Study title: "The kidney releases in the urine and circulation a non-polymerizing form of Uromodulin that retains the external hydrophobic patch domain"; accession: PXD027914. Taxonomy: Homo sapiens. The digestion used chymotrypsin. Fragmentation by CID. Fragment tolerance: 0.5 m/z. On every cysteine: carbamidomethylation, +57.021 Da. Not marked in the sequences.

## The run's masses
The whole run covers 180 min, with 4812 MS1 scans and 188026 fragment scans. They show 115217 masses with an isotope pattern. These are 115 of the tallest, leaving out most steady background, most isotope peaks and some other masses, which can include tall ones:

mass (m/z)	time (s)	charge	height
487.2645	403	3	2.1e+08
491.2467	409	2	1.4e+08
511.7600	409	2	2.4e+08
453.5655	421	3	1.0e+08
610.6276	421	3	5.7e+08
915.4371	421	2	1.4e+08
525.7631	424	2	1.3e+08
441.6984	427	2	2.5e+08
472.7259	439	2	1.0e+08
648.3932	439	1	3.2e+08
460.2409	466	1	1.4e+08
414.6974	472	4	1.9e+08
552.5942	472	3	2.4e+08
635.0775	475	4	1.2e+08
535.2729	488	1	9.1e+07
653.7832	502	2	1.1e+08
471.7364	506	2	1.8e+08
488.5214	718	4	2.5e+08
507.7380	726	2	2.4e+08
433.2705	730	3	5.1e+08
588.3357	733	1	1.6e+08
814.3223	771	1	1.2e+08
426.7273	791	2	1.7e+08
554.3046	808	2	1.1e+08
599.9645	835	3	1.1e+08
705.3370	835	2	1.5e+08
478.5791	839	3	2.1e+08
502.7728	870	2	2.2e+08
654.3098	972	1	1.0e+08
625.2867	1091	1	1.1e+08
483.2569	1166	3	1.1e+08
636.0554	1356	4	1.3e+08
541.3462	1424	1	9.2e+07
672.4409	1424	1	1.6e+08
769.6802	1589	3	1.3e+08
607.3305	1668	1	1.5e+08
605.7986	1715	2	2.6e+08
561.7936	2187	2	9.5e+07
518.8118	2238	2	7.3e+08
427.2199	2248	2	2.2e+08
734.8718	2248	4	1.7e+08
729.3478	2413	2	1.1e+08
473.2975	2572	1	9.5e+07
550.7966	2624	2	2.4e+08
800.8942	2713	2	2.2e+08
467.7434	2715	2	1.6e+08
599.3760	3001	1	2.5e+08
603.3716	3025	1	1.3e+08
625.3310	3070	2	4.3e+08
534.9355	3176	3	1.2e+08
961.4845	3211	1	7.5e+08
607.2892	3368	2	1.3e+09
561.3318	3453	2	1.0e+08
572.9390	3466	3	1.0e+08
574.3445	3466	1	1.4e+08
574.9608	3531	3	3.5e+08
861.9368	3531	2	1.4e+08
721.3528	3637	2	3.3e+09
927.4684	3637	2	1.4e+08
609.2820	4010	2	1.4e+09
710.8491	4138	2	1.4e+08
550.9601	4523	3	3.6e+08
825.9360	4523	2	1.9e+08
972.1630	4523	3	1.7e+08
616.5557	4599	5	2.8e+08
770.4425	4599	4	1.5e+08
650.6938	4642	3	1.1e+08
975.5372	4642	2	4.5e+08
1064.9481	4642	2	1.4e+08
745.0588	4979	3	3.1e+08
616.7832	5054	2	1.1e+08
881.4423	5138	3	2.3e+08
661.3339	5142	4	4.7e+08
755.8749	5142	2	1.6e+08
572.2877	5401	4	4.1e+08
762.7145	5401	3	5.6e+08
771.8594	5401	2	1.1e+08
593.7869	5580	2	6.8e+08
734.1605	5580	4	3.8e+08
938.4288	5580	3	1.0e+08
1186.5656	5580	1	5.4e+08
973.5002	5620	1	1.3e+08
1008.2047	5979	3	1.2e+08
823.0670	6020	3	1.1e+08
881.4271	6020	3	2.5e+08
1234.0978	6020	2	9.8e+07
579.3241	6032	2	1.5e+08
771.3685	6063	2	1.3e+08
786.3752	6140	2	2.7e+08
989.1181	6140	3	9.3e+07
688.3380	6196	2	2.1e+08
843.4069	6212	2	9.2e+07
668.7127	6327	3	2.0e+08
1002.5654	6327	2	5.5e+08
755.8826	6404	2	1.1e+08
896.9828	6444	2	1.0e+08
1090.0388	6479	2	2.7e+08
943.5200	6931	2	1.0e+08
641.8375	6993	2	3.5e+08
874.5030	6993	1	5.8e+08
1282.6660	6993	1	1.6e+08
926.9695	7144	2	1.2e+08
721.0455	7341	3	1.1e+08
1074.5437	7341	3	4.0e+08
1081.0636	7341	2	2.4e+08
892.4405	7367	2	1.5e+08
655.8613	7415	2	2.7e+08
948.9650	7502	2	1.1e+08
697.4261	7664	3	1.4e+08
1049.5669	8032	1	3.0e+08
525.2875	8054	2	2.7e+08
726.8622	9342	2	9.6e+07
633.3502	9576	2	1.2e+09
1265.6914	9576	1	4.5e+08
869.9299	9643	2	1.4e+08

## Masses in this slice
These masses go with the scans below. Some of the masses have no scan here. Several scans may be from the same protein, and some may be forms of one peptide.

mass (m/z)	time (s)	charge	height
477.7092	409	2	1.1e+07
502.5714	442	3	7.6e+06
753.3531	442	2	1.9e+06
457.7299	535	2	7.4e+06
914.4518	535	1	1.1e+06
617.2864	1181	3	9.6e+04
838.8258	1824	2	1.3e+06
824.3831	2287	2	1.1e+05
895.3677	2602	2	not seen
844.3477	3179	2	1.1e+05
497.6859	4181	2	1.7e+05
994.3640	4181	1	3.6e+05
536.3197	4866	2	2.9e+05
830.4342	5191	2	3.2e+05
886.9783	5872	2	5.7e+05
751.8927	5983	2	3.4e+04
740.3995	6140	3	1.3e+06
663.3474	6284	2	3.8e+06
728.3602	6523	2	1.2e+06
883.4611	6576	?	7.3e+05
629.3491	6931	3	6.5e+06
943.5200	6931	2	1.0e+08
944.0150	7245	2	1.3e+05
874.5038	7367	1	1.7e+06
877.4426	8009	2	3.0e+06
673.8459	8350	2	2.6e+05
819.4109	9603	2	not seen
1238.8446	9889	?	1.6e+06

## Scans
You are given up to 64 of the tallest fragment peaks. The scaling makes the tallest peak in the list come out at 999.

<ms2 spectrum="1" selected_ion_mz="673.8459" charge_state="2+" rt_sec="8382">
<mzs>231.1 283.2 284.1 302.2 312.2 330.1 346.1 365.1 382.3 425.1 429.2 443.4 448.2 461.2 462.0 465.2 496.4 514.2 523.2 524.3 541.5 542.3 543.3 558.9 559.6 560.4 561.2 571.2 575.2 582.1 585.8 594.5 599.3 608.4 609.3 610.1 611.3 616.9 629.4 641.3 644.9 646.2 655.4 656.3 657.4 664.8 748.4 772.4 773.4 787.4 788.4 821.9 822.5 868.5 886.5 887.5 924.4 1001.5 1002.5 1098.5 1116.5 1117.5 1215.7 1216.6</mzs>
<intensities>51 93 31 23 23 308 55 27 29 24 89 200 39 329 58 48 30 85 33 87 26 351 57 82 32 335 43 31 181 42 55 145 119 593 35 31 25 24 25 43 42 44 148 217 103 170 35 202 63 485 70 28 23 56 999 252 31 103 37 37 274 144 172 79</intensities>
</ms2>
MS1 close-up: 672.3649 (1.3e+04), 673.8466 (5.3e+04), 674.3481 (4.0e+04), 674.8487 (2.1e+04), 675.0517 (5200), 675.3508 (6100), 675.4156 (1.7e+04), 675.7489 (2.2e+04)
Fragment assignments: 231.1 = y2, 346.1 = y3, 461.2 = y4, 560.4 = y5, 772.4 = y7, 575.2 = b5, 787.4 = b7, 886.5 = b8, 1001.5 = b9, 1116.5 = b10, 1215.7 = b11, 542.3 = y5-H2O, 655.4 = y6-H2O, 429.2 = b4-H2O, 656.3 = b6-H2O, 868.5 = b8-H2O, 1098.5 = b10-H2O, 664.8 = precursor-H2O++, 561.2 = y5 13C, 657.4 = b6-H2O 13C, 773.4 = y7 13C, 788.4 = b7 13C, 887.5 = b8 13C, 1002.5 = b9 13C, 1117.5 = b10 13C, 1216.6 = b11 13C
Candidates, best first:
1. EYPGQVLVDDVL [very high, 99%]

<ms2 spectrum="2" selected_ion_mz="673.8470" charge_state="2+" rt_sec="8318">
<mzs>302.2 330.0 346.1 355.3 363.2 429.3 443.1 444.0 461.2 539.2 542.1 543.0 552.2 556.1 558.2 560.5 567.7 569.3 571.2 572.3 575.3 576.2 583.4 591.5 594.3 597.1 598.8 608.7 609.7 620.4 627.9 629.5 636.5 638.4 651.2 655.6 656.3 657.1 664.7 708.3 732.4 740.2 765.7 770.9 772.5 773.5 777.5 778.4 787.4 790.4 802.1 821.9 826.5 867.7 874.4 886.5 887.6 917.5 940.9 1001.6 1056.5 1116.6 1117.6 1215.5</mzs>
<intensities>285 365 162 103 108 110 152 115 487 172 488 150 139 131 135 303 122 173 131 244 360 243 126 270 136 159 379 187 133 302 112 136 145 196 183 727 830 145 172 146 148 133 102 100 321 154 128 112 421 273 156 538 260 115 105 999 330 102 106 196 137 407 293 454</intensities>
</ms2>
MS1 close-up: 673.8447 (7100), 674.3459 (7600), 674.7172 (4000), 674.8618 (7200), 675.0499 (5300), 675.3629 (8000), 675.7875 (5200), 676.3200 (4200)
Same precursor as scan 1. Shared peaks include scan 1's b7, b8, b9, b10, b11, y4, y5 and y7.
Fragment assignments: 461.2 = y4, 560.5 = y5, 772.5 = y7, 575.3 = b5, 787.4 = b7, 886.5 = b8, 1001.6 = b9, 1116.6 = b10, 1215.5 = b11, 429.3 = b4-H2O, 558.2 = b5-NH3, 656.3 = b6-H2O, 664.7 = precursor-H2O++, 773.5 = y7 13C, 887.6 = b8 13C, 1117.6 = b10 13C
Candidates, best first:
1. EYPGQVLVDDVL [very high, 99%]

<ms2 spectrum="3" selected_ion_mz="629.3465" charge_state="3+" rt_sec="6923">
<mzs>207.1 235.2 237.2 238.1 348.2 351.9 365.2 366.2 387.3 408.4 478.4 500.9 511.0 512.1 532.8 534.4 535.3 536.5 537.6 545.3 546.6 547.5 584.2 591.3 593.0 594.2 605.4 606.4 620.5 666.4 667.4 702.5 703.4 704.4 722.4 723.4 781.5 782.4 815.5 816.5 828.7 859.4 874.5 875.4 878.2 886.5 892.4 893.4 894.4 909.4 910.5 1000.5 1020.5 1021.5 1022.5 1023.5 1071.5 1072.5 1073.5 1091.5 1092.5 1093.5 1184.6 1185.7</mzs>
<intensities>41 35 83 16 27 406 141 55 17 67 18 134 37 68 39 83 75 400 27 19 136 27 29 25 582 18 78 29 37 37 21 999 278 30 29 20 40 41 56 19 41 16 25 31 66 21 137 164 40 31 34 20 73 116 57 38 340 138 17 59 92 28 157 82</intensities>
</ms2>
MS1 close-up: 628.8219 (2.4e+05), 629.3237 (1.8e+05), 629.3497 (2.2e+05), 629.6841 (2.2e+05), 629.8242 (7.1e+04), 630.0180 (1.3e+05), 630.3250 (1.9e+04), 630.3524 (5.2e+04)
Fragment assignments: 387.3 = y3, 534.4 = y4, 605.4 = y5, 702.5 = y6, 351.9 = y6++, 886.5 = y8, 1000.5 = b10, 500.9 = b10++, 1071.5 = b11, 1184.6 = b12, 593.0 = b12++, 828.7 = b16++, 365.2 = b4-H2O, 536.5 = y10++ or b11++, 606.4 = y5 13C, 703.4 = y6 13C, 1072.5 = b11 13C, 1185.7 = b12 13C
Candidates, best first:
1. LLVGSCGQNAALPAFRVL [very high, 99%]

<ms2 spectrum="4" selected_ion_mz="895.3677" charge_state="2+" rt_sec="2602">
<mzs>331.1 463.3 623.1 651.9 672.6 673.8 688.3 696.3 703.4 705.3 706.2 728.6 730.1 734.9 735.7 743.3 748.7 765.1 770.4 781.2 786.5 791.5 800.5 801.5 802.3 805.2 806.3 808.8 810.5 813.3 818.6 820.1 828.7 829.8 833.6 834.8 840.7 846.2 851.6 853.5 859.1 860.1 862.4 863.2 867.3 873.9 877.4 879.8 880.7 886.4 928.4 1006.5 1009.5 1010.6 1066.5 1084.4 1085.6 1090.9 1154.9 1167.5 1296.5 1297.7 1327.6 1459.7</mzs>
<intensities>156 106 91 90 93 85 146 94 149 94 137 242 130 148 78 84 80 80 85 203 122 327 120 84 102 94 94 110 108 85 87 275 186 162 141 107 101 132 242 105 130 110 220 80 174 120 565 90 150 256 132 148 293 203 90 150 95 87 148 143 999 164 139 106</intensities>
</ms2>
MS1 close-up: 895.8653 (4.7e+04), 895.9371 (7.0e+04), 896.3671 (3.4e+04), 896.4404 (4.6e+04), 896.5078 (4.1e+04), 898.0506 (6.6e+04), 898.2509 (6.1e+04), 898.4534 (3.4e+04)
Fragment assignments: 463.3 = y5, 623.1 = y6, 781.2 = y8, 928.4 = y9, 1084.4 = y10, 1296.5 = y12, 1459.7 = y13, 810.5 = y14++, 331.1 = b3, 862.4 = b7, 1009.5 = b8, 1066.5 = b9, 1167.5 = b10, 1327.6 = b11, 688.3 = b6-H2O, 791.5 = b14-H2O++, 706.2 = b6 or y7-H2O, 886.4 = precursor-H2O++, 1010.6 = b8 13C, 1085.6 = y10 13C, 1297.7 = y12 13C
Candidates, best first:
1. LGCYPDRFGTCQGSGD [very high, 99%]

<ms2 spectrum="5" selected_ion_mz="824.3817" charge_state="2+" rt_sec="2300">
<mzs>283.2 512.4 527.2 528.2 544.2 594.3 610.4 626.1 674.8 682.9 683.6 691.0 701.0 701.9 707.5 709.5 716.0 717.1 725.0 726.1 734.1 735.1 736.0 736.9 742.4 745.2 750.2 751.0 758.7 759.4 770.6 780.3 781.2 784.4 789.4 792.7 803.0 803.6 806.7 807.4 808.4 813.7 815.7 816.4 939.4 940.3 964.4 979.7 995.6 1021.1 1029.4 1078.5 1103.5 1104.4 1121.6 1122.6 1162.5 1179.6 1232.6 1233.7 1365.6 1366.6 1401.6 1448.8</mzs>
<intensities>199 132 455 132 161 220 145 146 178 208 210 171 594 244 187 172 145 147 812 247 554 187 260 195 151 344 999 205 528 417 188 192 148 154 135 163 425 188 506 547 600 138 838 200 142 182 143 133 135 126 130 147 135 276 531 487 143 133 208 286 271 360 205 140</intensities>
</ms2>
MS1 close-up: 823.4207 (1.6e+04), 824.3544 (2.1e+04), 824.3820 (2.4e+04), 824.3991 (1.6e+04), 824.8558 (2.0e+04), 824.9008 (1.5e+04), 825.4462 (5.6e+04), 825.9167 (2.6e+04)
Fragment assignments: 544.2 = y5, 701.0 = y13++, 1104.4 = b10, 1029.4 = y9-NH3, 1232.6 = y11 or b11, 815.7 = precursor-H2O++
Candidates, best first:
1. SCPAGERCSVQNGLL [low, 45%]

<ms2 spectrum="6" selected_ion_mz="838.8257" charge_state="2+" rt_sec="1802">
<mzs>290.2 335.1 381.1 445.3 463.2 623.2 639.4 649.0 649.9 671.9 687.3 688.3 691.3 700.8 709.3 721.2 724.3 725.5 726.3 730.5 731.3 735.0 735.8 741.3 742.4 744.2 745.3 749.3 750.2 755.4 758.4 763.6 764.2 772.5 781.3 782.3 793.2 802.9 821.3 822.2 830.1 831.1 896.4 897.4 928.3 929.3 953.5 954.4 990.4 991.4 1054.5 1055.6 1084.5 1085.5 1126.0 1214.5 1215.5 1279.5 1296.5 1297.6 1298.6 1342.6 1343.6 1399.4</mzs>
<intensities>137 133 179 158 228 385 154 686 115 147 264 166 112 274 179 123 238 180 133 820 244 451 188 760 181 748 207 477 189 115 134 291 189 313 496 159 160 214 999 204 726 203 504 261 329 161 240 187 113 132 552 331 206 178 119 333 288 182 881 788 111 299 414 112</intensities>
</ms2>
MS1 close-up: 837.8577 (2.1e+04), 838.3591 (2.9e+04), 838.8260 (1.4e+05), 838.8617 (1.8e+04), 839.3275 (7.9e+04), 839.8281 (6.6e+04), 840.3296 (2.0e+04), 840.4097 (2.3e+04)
Compared with scan 4, the neutral mass is about 113.08 Da lighter. Recurring here: that scan's y5, y6, y8, y9, y10 and y12. Shifted by that mass: that scan's b7 to 749.3 (b6 here), b8 to 896.4 (b7 here), b9 to 953.5 (b8 here), b10 to 1054.5 (b9 here), b11 to 1214.5 (b10 here).
Fragment assignments: 335.1 = y4, 463.2 = y5, 623.2 = y6, 724.3 = y7, 781.3 = y8, 928.3 = y9, 1084.5 = y10, 1296.5 = y12, 649.0 = y12++, 730.5 = y13++, 381.1 = b3, 749.3 = b6, 896.4 = b7, 953.5 = b8, 1054.5 = b9, 1214.5 = b10, 1342.6 = b11, 671.9 = b11++, 772.5 = b14++, 445.3 = y5-H2O, 764.2 = y8-NH3, 830.1 = precursor-H2O++, 750.2 = b6 13C, 782.3 = y8 13C, 897.4 = b7 13C, 929.3 = y9 13C, 954.4 = b8 13C, 1055.6 = b9 13C, 1085.5 = y10 13C, 1215.5 = b10 13C, 1297.6 = y12 13C
Candidates, best first:
1. GCYPDRFGTCQGSGD [very high, 99%]

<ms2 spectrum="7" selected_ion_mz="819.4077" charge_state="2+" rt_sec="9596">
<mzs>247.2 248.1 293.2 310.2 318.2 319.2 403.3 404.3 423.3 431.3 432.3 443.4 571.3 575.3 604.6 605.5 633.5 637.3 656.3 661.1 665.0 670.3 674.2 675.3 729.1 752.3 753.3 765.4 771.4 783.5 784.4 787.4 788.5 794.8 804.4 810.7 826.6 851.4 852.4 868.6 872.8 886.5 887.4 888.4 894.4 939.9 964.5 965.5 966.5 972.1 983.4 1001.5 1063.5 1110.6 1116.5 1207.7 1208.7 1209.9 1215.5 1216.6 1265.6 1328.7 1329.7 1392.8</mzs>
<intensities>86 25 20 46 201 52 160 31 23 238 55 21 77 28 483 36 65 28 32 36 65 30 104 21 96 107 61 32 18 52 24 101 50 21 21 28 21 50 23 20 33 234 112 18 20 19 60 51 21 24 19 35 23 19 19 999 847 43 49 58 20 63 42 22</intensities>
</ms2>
Compared with scan 2, the neutral mass is about 291.12 Da heavier. Shared peaks include that scan's b5, b7, b8, b9, b10 and b11. Shifted by that mass: that scan's y4 to 752.3 (y6 here), y5 to 851.4 (y7 here), y7 to 1063.5 (y9 here).
Fragment assignments: 310.2 = y2, 423.3 = y3, 637.3 = y5, 752.3 = y6, 851.4 = y7, 964.5 = y8, 1063.5 = y9, 575.3 = b5, 674.2 = b6, 787.4 = b7, 886.5 = b8, 1001.5 = b9, 1116.5 = b10, 1215.5 = b11, 656.3 = b6-H2O, 868.6 = b8-H2O, 675.3 = b6 13C, 753.3 = y6 13C, 788.5 = b7 13C, 852.4 = y7 13C, 887.4 = b8 13C
Candidates, best first:
1. EYPGQVLVDDVLQY [high, 90%]

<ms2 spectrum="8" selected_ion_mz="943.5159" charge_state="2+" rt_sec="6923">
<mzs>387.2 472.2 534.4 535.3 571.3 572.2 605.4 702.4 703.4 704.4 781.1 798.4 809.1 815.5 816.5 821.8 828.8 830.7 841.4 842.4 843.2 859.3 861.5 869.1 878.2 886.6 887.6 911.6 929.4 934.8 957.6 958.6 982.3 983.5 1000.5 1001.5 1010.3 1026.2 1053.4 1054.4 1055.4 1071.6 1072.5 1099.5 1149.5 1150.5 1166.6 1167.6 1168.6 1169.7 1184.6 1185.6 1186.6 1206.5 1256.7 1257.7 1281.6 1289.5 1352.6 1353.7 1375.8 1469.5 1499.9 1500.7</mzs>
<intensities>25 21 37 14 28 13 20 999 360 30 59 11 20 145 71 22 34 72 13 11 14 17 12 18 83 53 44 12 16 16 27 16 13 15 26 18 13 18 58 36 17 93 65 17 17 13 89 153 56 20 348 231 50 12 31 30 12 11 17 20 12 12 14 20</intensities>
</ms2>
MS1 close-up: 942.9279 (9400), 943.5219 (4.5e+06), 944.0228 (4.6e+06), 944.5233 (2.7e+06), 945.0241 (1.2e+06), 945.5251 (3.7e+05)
Same neutral mass as scan 3, at another charge and at about the same time. The peaks in common include scan 3's b10, b12, y3, y4, y5, y6 and y8.
Fragment assignments: 387.2 = y3, 534.4 = y4, 605.4 = y5, 702.4 = y6, 815.5 = y7, 886.6 = y8, 957.6 = y9, 1256.7 = y12, 781.1 = y15++, 830.7 = y16++, 1000.5 = b10, 1184.6 = b12, 1166.6 = b12-H2O, 1167.6 = b12-NH3, 878.2 = b17++ or y17-H2O++, 1071.6 = b11 or y10, 535.3 = y4 13C, 703.4 = y6 13C, 816.5 = y7 13C, 958.6 = y9 13C, 1001.5 = b10 13C, 1168.6 = b12-NH3 13C, 1185.6 = b12 13C, 1257.7 = y12 13C
Candidates, best first:
1. LLVGSCGQNAALPAFRVL [high, 90%]

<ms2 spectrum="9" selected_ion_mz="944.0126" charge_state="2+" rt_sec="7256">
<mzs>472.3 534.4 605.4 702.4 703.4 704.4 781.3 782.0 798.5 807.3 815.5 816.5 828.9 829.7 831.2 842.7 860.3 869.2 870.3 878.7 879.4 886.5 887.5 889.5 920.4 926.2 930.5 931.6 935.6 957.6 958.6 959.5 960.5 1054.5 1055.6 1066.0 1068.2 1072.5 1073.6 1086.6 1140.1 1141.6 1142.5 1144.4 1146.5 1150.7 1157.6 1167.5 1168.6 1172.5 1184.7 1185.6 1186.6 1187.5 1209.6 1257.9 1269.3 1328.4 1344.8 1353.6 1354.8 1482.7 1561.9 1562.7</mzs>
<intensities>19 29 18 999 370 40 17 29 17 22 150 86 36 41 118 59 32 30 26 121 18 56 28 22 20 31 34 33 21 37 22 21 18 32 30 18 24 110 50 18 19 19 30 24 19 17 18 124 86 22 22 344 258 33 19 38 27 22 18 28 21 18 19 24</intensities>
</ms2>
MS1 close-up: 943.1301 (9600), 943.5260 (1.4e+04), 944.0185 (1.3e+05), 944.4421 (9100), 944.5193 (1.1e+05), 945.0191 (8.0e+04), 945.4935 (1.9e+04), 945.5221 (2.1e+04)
Against scan 3, this peptide measures about 0.99 Da heavier. The peaks in common include scan 3's y4, y5, y6 and y8.
Fragment assignments: 534.4 = y4, 605.4 = y5, 702.4 = y6, 815.5 = y7, 886.5 = y8, 957.6 = y9, 831.2 = y16++, 930.5 = b9, 1072.5 = b11, 1185.6 = b12, 1353.6 = b14, 1167.5 = b12-H2O, 878.7 = b17++ or y17-H2O++, 703.4 = y6 13C, 958.6 = y9 13C, 1073.6 = b11 13C, 1186.6 = b12 13C, 1354.8 = b14 13C
Candidates, best first:
1. LLVGSCGQ(deam)NAALPAFRVL [high, 90%]
2. LLVGSCGQN(deam)AALPAFRVL [very low, 5%]
Same sequence; the site is what is uncertain.

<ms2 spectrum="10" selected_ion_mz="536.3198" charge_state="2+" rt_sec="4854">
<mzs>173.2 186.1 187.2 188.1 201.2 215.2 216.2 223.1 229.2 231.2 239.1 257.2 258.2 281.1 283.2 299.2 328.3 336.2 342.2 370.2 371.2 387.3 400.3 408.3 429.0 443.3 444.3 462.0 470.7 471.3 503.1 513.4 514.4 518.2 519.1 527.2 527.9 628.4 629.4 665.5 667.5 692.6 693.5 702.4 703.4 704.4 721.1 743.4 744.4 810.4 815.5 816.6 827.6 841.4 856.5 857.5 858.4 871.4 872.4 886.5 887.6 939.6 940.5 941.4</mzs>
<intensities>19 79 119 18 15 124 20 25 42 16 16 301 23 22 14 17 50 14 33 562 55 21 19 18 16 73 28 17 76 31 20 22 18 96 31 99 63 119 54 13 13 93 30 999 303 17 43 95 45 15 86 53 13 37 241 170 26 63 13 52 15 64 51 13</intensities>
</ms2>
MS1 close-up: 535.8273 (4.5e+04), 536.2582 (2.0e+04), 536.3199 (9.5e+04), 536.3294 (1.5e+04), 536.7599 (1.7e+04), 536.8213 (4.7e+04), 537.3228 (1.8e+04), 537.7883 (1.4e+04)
Against scan 8, the neutral mass is about 814.39 Da lighter. Shared peaks include that scan's y3, y6, y7 and y8. Moved by the same mass: that scan's b10 to 186.1 (b2 here), b12 to 370.2 (b4 here).
Fragment assignments: 231.2 = y2, 387.3 = y3, 702.4 = y6, 815.5 = y7, 886.5 = y8, 186.1 = b2, 257.2 = b3, 370.2 = b4, 841.4 = b8, 939.6 = y9-H2O, 229.2 = a3, 342.2 = a4, 527.2 = precursor-H2O++, 371.2 = b4 13C, 703.4 = y6 13C, 816.6 = y7 13C, 887.6 = y8 13C
Candidates, best first:
1. NAALPAFRVL [very high, 99%]

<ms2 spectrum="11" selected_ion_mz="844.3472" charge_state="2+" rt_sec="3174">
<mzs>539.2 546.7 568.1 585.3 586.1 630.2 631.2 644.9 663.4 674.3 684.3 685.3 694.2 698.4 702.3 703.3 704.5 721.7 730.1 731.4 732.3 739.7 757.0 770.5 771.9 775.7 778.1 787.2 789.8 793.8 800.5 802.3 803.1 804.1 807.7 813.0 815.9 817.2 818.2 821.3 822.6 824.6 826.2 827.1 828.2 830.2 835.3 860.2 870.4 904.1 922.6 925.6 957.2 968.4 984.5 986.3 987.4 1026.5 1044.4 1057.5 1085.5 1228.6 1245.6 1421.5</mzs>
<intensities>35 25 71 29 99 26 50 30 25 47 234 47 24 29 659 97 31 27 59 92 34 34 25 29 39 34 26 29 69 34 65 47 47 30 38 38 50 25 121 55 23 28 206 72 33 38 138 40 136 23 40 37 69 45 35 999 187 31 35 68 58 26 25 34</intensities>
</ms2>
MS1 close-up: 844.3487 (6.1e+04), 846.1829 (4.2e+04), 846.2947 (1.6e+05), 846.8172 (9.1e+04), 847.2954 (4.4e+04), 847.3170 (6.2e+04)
Fragment assignments: 731.4 = y6, 818.2 = y7, 986.3 = y9, 1085.5 = y10, 1245.6 = y11, 702.3 = b8, 870.4 = b10, 1044.4 = b12, 1421.5 = b15, 968.4 = y9-H2O, 585.3 = b7-H2O, 684.3 = b8-H2O, 1026.5 = b12-H2O, 835.3 = precursor-H2O++, 685.3 = b8-H2O 13C, 703.3 = b8 13C, 732.3 = y6 13C, 987.4 = y9 13C
Candidates, best first:
1. VASGGACVPASSCGCTF [high, 90%]

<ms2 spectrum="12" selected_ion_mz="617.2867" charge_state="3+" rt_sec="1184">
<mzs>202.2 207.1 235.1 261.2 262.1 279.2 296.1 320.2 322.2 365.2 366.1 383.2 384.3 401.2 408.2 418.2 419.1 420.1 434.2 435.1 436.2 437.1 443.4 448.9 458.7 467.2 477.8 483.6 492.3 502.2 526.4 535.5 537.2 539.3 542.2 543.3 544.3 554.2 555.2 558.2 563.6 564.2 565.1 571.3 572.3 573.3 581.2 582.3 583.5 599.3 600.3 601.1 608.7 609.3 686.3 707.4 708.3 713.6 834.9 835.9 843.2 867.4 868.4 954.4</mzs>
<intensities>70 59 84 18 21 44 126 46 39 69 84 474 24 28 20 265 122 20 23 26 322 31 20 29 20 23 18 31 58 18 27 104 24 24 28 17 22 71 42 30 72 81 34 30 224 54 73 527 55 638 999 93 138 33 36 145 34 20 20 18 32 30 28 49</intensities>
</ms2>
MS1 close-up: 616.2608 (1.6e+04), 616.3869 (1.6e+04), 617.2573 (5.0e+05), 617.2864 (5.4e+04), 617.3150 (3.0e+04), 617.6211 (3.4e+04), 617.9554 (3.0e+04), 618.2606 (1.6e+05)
Fragment assignments: 539.3 = y4, 707.4 = y6, 867.4 = y7, 954.4 = y8, 582.3 = y10++, 526.4 = b5, 686.3 = b6, 448.9 = b8++, 492.3 = b9++, 572.3 = b10++, 713.6 = b13++, 320.2 = y2-H2O, 708.3 = y6 13C
Candidates, best first:
1. RSPANCPLSCPANSRY [very high, 99%]

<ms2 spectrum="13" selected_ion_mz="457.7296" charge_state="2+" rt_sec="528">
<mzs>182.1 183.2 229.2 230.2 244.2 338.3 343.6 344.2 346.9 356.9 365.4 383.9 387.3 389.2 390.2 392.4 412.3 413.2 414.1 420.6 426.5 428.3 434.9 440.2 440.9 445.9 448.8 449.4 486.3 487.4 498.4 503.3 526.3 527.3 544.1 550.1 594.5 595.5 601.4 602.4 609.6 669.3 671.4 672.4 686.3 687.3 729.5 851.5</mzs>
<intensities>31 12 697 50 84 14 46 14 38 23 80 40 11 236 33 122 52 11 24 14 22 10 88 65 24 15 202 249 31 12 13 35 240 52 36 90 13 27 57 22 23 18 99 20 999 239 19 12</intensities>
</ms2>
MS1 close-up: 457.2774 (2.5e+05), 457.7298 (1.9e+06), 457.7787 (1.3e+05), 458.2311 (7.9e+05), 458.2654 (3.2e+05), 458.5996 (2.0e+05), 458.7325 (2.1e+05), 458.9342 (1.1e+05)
Fragment assignments: 229.2 = y2, 389.2 = y3, 503.3 = y4, 671.4 = y6, 244.2 = b2, 412.3 = b4, 526.3 = b5, 686.3 = b6, 392.4 = b7++, 486.3 = y4-NH3, 448.8 = precursor-H2O++, 390.2 = y3 13C, 413.2 = b4 13C, 487.4 = y4-NH3 13C, 527.3 = b5 13C, 672.4 = y6 13C, 687.3 = b6 13C
Candidates, best first:
1. RSPANCPL [very high, 99%]

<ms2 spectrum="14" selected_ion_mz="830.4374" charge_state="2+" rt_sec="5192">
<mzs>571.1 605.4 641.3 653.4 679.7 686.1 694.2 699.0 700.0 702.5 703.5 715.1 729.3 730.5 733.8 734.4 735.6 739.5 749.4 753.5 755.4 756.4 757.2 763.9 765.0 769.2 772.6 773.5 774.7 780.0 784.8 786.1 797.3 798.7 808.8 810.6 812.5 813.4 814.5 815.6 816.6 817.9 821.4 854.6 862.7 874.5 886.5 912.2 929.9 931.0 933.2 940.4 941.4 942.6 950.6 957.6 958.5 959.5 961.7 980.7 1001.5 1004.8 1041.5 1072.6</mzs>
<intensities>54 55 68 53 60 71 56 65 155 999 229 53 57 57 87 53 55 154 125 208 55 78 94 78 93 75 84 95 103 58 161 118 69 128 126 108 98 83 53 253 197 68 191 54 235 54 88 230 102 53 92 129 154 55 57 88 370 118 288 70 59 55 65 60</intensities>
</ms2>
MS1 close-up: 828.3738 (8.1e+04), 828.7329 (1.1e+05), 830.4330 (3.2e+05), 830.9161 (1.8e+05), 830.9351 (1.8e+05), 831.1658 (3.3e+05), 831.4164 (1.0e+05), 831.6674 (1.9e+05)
Relative to scan 8, the neutral mass is about 226.16 Da lighter. The peaks in common include scan 8's y5, y6, y7, y8 and y9. Shifted by that mass: that scan's b12 to 958.5 (b10 here).
Fragment assignments: 605.4 = y5, 702.5 = y6, 815.6 = y7, 886.5 = y8, 957.6 = y9, 958.5 = b10, 756.4 = b8-H2O, 940.4 = b10-H2O, 821.4 = precursor-H2O++, 959.5 = b10 13C
Candidates, best first:
1. VGSCGQNAALPAFRVL [high, 90%]

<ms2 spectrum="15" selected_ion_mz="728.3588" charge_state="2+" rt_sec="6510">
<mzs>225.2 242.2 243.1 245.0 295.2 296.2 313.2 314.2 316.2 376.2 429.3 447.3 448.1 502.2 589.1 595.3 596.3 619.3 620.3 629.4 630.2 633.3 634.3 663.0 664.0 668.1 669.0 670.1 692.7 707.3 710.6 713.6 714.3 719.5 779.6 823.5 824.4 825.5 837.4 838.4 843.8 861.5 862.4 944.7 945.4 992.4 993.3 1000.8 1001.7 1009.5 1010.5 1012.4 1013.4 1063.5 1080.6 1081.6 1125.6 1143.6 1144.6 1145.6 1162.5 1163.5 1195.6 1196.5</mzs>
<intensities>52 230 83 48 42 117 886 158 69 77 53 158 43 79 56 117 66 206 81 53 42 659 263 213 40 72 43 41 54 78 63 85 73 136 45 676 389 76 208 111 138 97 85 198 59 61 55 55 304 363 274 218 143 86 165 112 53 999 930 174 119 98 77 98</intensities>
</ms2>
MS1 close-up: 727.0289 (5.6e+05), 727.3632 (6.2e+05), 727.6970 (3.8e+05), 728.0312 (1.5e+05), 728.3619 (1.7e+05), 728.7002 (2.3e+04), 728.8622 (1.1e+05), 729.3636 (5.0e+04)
Fragment assignments: 376.2 = y3, 447.3 = y4, 633.3 = y5, 861.5 = y7, 1143.6 = y10, 242.2 = b2, 313.2 = b3, 595.3 = b6, 823.5 = b8, 1009.5 = b9, 1080.6 = b10, 1195.6 = b11, 429.3 = y4-H2O, 714.3 = y6-H2O, 1125.6 = y10-H2O, 1196.5 = y11-H2O, 225.2 = b2-NH3, 295.2 = b3-H2O, 296.2 = b3-NH3, 707.3 = b7-NH3, 992.4 = b9-NH3, 1063.5 = b10-NH3, 719.5 = precursor-H2O++, 448.1 = y4 13C, 634.3 = y5 13C, 824.4 = b8 13C, 1010.5 = b9 13C, 1081.6 = b10 13C
Candidates, best first:
1. QLAPGQEVWADEL [very high, 99%]

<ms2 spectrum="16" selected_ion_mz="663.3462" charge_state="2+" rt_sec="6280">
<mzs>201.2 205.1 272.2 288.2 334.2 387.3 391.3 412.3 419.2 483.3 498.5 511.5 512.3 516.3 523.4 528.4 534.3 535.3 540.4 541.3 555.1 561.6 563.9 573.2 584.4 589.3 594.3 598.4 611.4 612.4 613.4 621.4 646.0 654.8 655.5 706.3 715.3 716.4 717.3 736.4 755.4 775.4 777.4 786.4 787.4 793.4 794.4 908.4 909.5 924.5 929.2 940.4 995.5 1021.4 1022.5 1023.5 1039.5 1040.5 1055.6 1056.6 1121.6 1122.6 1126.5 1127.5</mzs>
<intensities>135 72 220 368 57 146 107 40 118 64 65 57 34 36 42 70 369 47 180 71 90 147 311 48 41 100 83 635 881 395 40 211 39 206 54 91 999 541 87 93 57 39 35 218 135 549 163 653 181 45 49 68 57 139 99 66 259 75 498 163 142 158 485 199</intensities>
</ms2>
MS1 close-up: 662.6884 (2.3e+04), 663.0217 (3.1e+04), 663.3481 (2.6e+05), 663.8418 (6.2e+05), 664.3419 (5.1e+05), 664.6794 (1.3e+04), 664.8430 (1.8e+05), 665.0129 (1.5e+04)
Fragment assignments: 205.1 = y1, 715.3 = y6, 786.4 = y7, 540.4 = b5, 611.4 = b6, 1121.6 = b11, 1122.6 = y10-H2O, 523.4 = b5-NH3, 594.3 = b6-NH3, 541.3 = b5 13C, 612.4 = b6 13C, 716.4 = y6 13C, 787.4 = y7 13C
Candidates, best first:
1. QGLQLAPGQEVW [high, 90%]

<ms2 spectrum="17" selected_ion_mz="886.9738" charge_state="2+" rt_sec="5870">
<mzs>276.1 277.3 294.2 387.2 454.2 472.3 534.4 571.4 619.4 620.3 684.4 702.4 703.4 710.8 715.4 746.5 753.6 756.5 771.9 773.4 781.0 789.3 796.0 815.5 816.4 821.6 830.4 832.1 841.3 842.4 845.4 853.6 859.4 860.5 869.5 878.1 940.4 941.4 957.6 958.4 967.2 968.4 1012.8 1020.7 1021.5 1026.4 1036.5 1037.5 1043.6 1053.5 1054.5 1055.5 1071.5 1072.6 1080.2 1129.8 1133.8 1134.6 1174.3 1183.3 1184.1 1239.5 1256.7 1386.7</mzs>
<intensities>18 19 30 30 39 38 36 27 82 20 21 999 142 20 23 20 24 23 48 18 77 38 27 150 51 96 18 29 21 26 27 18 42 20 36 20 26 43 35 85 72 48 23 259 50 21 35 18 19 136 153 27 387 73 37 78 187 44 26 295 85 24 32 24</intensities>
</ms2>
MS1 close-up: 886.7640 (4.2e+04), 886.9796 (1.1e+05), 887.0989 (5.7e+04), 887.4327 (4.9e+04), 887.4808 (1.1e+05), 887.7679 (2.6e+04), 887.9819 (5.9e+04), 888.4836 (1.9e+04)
Compared with scan 14, the neutral mass is about 113.07 Da heavier. The peaks in common include that scan's y6, y7 and y9.
Fragment assignments: 387.2 = y3, 534.4 = y4, 702.4 = y6, 815.5 = y7, 957.6 = y9, 1256.7 = y12, 781.0 = y15++, 958.4 = b10, 1239.5 = b13, 1386.7 = b14, 684.4 = b7-H2O, 940.4 = b10-H2O, 941.4 = b10-NH3, 1053.5 = b11-H2O, 1054.5 = b11-NH3, 859.4 = a9, 821.6 = b16++ or y16-H2O++, 1071.5 = b11 or y10, 878.1 = precursor-H2O++, 703.4 = y6 13C, 1055.5 = b11-NH3 13C
Candidates, best first:
1. LVGSCGQNAALPAFRVL [high, 90%]

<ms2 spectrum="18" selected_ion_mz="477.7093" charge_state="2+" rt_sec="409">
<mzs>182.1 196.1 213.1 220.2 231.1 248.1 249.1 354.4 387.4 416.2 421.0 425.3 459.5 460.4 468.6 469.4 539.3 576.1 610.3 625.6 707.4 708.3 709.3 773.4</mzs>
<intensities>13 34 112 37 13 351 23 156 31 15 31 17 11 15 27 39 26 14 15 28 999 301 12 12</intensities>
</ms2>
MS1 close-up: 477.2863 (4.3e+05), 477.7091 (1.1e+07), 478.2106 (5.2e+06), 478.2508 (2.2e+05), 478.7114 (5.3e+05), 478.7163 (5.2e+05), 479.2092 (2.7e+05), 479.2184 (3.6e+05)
Fragment assignments: 182.1 = y1, 425.3 = y3, 539.3 = y4, 707.4 = y6, 354.4 = y6++, 248.1 = b2, 416.2 = b4, 773.4 = b7, 387.4 = b7++, 220.2 = a2, 468.6 = precursor-H2O++, 708.3 = y6 13C
Candidates, best first:
1. SCPANSRY [very high, 99%]

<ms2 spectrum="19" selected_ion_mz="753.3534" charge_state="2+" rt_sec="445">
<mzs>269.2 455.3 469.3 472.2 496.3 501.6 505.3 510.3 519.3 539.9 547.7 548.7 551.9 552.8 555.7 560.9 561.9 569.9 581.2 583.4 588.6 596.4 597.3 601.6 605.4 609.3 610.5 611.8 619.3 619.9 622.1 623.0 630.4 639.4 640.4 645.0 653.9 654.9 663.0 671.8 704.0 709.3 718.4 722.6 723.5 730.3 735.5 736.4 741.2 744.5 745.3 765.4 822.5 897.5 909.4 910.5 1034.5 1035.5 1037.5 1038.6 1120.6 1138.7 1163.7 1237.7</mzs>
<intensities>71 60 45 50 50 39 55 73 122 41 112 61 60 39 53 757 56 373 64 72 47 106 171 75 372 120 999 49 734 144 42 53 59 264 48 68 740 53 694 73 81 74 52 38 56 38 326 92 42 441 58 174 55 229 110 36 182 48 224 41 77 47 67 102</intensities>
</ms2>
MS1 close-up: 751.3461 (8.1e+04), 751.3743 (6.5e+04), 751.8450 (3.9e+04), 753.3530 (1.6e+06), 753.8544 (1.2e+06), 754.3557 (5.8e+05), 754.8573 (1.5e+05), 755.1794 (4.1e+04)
Fragment assignments: 269.2 = y2, 469.3 = y4, 597.3 = y5, 897.5 = y8, 1034.5 = y9, 1163.7 = y10, 639.4 = y11++, 704.0 = y12++, 472.2 = b4, 609.3 = b5, 765.4 = b6, 822.5 = b7, 909.4 = b8, 1037.5 = b9, 519.3 = b9++, 1138.7 = b10, 569.9 = b10++, 1237.7 = b11, 619.3 = b11++, 663.0 = b12++, 723.5 = y7-H2O, 1120.6 = b10-H2O, 581.2 = a5, 744.5 = precursor-H2O++, 910.5 = b8 13C, 1035.5 = y9 13C, 1038.6 = b9 13C
Candidates, best first:
1. VENEHRGSQTVSY [very high, 99%]

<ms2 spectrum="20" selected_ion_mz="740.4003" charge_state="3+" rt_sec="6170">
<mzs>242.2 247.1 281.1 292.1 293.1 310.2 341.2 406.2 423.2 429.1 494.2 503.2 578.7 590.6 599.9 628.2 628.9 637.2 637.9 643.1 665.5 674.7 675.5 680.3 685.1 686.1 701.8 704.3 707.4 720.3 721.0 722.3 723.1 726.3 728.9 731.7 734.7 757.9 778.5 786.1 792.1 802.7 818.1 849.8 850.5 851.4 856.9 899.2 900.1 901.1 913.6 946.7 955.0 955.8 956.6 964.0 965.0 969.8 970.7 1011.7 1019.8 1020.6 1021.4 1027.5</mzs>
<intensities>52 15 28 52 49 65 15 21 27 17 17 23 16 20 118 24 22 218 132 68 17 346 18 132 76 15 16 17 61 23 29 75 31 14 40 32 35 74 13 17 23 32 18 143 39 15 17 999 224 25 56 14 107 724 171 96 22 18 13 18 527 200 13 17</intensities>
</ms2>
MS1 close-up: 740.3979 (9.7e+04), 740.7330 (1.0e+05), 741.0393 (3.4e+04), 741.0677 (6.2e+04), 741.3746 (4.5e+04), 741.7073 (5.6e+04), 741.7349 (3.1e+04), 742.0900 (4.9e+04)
Fragment assignments: 423.2 = y3, 637.2 = y5, 628.2 = b11++, 685.1 = b12++, 849.8 = b15++, 899.2 = b16++, 599.9 = b16+++, 955.8 = b17++, 1019.8 = b18++, 680.3 = b18+++, 242.2 = a3
Candidates, best first:
1. VAVRREYPGQVLVDDVLQY [very high, 99%]

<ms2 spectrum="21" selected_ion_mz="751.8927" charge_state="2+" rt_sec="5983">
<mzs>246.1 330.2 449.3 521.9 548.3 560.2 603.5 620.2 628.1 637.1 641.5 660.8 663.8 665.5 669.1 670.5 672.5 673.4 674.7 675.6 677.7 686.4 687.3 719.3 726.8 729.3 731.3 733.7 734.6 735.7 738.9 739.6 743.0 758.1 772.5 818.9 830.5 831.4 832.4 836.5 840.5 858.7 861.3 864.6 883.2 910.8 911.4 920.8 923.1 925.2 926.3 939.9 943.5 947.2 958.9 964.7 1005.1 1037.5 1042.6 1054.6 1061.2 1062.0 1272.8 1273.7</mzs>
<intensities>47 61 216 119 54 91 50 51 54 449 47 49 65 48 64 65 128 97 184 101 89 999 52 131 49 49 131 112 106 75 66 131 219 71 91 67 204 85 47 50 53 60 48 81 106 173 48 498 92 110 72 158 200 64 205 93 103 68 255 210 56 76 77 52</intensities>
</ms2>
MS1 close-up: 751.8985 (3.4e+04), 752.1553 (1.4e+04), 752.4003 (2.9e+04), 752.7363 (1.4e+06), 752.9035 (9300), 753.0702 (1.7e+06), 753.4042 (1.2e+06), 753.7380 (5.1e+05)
Relative to scan 2, the neutral mass is about 156.09 Da heavier. Recurring here: that scan's y5 and y7. Shifted by that mass: that scan's b5 to 731.3 (b6 here), b7 to 943.5 (b8 here), b8 to 1042.6 (b9 here).
Fragment assignments: 560.2 = y5, 673.4 = y6, 772.5 = y7, 1054.6 = y10, 449.3 = b3, 731.3 = b6, 830.5 = b7, 943.5 = b8, 1042.6 = b9, 521.9 = b9++, 637.1 = b11++, 686.4 = b12++, 1037.5 = y10-NH3, 743.0 = precursor-H2O++, 831.4 = b7 13C
Candidates, best first:
1. REYPGQVLVDDVL [high, 90%]

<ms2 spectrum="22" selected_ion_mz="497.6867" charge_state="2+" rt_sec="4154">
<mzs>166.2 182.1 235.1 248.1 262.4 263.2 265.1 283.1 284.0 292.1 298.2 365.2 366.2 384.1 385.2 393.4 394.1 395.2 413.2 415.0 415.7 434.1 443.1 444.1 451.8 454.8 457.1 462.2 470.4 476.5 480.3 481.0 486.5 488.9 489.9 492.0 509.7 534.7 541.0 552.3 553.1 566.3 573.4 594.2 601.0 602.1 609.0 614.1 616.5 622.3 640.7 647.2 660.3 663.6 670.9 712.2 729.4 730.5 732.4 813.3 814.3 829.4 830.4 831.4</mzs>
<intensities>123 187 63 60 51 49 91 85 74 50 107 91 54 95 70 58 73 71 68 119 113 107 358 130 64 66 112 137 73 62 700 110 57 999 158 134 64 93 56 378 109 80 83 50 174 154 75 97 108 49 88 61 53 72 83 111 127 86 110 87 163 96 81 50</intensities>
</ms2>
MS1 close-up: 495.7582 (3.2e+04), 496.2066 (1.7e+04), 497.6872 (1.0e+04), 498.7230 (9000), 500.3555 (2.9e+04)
Fragment assignments: 182.1 = y1, 283.1 = y2, 443.1 = y3, 394.1 = b3, 552.3 = b5, 712.2 = b6, 813.3 = b7, 265.1 = y2-H2O, 235.1 = a2, 488.9 = precursor-H2O++, 444.1 = y3 13C, 553.1 = b5 13C
Candidates, best first:
1. DFMGTCTY [very high, 98%]

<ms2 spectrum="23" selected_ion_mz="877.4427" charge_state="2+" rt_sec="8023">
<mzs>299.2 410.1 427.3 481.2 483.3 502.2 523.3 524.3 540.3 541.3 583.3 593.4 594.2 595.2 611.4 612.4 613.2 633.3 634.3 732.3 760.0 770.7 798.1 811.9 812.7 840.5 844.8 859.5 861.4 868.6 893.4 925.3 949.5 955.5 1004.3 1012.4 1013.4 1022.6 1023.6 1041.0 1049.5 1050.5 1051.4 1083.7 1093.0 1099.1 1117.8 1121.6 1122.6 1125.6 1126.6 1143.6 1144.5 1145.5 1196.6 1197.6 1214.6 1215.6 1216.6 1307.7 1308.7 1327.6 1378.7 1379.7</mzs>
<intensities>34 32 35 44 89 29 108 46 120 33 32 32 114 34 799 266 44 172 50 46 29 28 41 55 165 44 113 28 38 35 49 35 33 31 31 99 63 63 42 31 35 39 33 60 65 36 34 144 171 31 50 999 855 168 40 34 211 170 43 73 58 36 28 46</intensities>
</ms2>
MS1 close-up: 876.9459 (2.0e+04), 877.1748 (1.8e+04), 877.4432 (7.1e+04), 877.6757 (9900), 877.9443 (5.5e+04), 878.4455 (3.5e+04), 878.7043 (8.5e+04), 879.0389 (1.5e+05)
Relative to scan 15, this peptide measures about 298.17 Da heavier. Shared peaks include that scan's y5, y7 and y10. Shifted by that mass: that scan's b2 to 540.3 (b5 here), b3 to 611.4 (b6 here), b6 to 893.4 (b9 here), b8 to 1121.6 (b11 here), b9 to 1307.7 (b12 here).
Fragment assignments: 633.3 = y5, 732.3 = y6, 861.4 = y7, 1143.6 = y10, 1214.6 = y11, 299.2 = b3, 427.3 = b4, 540.3 = b5, 611.4 = b6, 893.4 = b9, 1022.6 = b10, 1121.6 = b11, 1307.7 = b12, 1378.7 = b13, 1125.6 = y10-H2O, 1196.6 = y11-H2O, 410.1 = b4-NH3, 523.3 = b5-NH3, 593.4 = b6-H2O, 594.2 = b6-NH3, 583.3 = a6, 868.6 = precursor-H2O++, 524.3 = b5-NH3 13C, 541.3 = b5 13C, 595.2 = b6-NH3 13C, 612.4 = b6 13C, 634.3 = y5 13C, 1023.6 = b10 13C, 1144.5 = y10 13C, 1215.6 = y11 13C, 1308.7 = b12 13C
Candidates, best first:
1. QGLQLAPGQEVWADEL [very high, 99%]

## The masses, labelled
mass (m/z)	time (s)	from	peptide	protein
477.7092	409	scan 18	SCPANSRY	FCGBP
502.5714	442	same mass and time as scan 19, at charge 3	VENEHRGSQTVSY	FCGBP
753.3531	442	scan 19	VENEHRGSQTVSY	FCGBP
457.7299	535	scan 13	RSPANCPL	FCGBP
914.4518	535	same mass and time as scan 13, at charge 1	RSPANCPL	FCGBP
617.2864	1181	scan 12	RSPANCPLSCPANSRY	FCGBP
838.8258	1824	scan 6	GCYPDRFGTCQGSGD	FCGBP
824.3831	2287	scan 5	SCPAGERCSVQNGLL (only a guess)	FCGBP, if the peptide is right
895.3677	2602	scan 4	LGCYPDRFGTCQGSGD	FCGBP
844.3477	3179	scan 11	VASGGACVPASSCGCTF	FCGBP
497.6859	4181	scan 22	DFMGTCTY	FCGBP
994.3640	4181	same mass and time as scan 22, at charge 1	DFMGTCTY	FCGBP
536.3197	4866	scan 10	NAALPAFRVL	FCGBP
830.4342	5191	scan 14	VGSCGQNAALPAFRVL	FCGBP
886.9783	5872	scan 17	LVGSCGQNAALPAFRVL	FCGBP
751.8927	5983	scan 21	REYPGQVLVDDVL	FCGBP
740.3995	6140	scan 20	VAVRREYPGQVLVDDVLQY	FCGBP
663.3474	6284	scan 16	QGLQLAPGQEVW	FCGBP
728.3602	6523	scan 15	QLAPGQEVWADEL	FCGBP
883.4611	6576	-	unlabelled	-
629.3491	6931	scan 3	LLVGSCGQNAALPAFRVL	FCGBP
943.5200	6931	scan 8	LLVGSCGQNAALPAFRVL	FCGBP
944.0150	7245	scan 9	LLVGSCGQ(deam)NAALPAFRVL (site uncertain)	FCGBP
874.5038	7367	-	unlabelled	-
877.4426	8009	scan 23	QGLQLAPGQEVWADEL	FCGBP
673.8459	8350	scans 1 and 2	EYPGQVLVDDVL	FCGBP
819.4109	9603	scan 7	EYPGQVLVDDVLQY	FCGBP
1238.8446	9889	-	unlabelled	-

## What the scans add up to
- Scans 1, 2, 3, 4, 6, 7, 8, 9, 10, 11, 12, 13, 14, 15, 16, 17, 18, 19, 20, 21, 22 and 23: 19 peptides of IgGFc-binding protein (FCGBP, Q9Y6R7). These scans cover residues 736-751, 787-819, 854-869, 881-919 and 932-950 of its 5405 residues. Scan 5 may belong here too.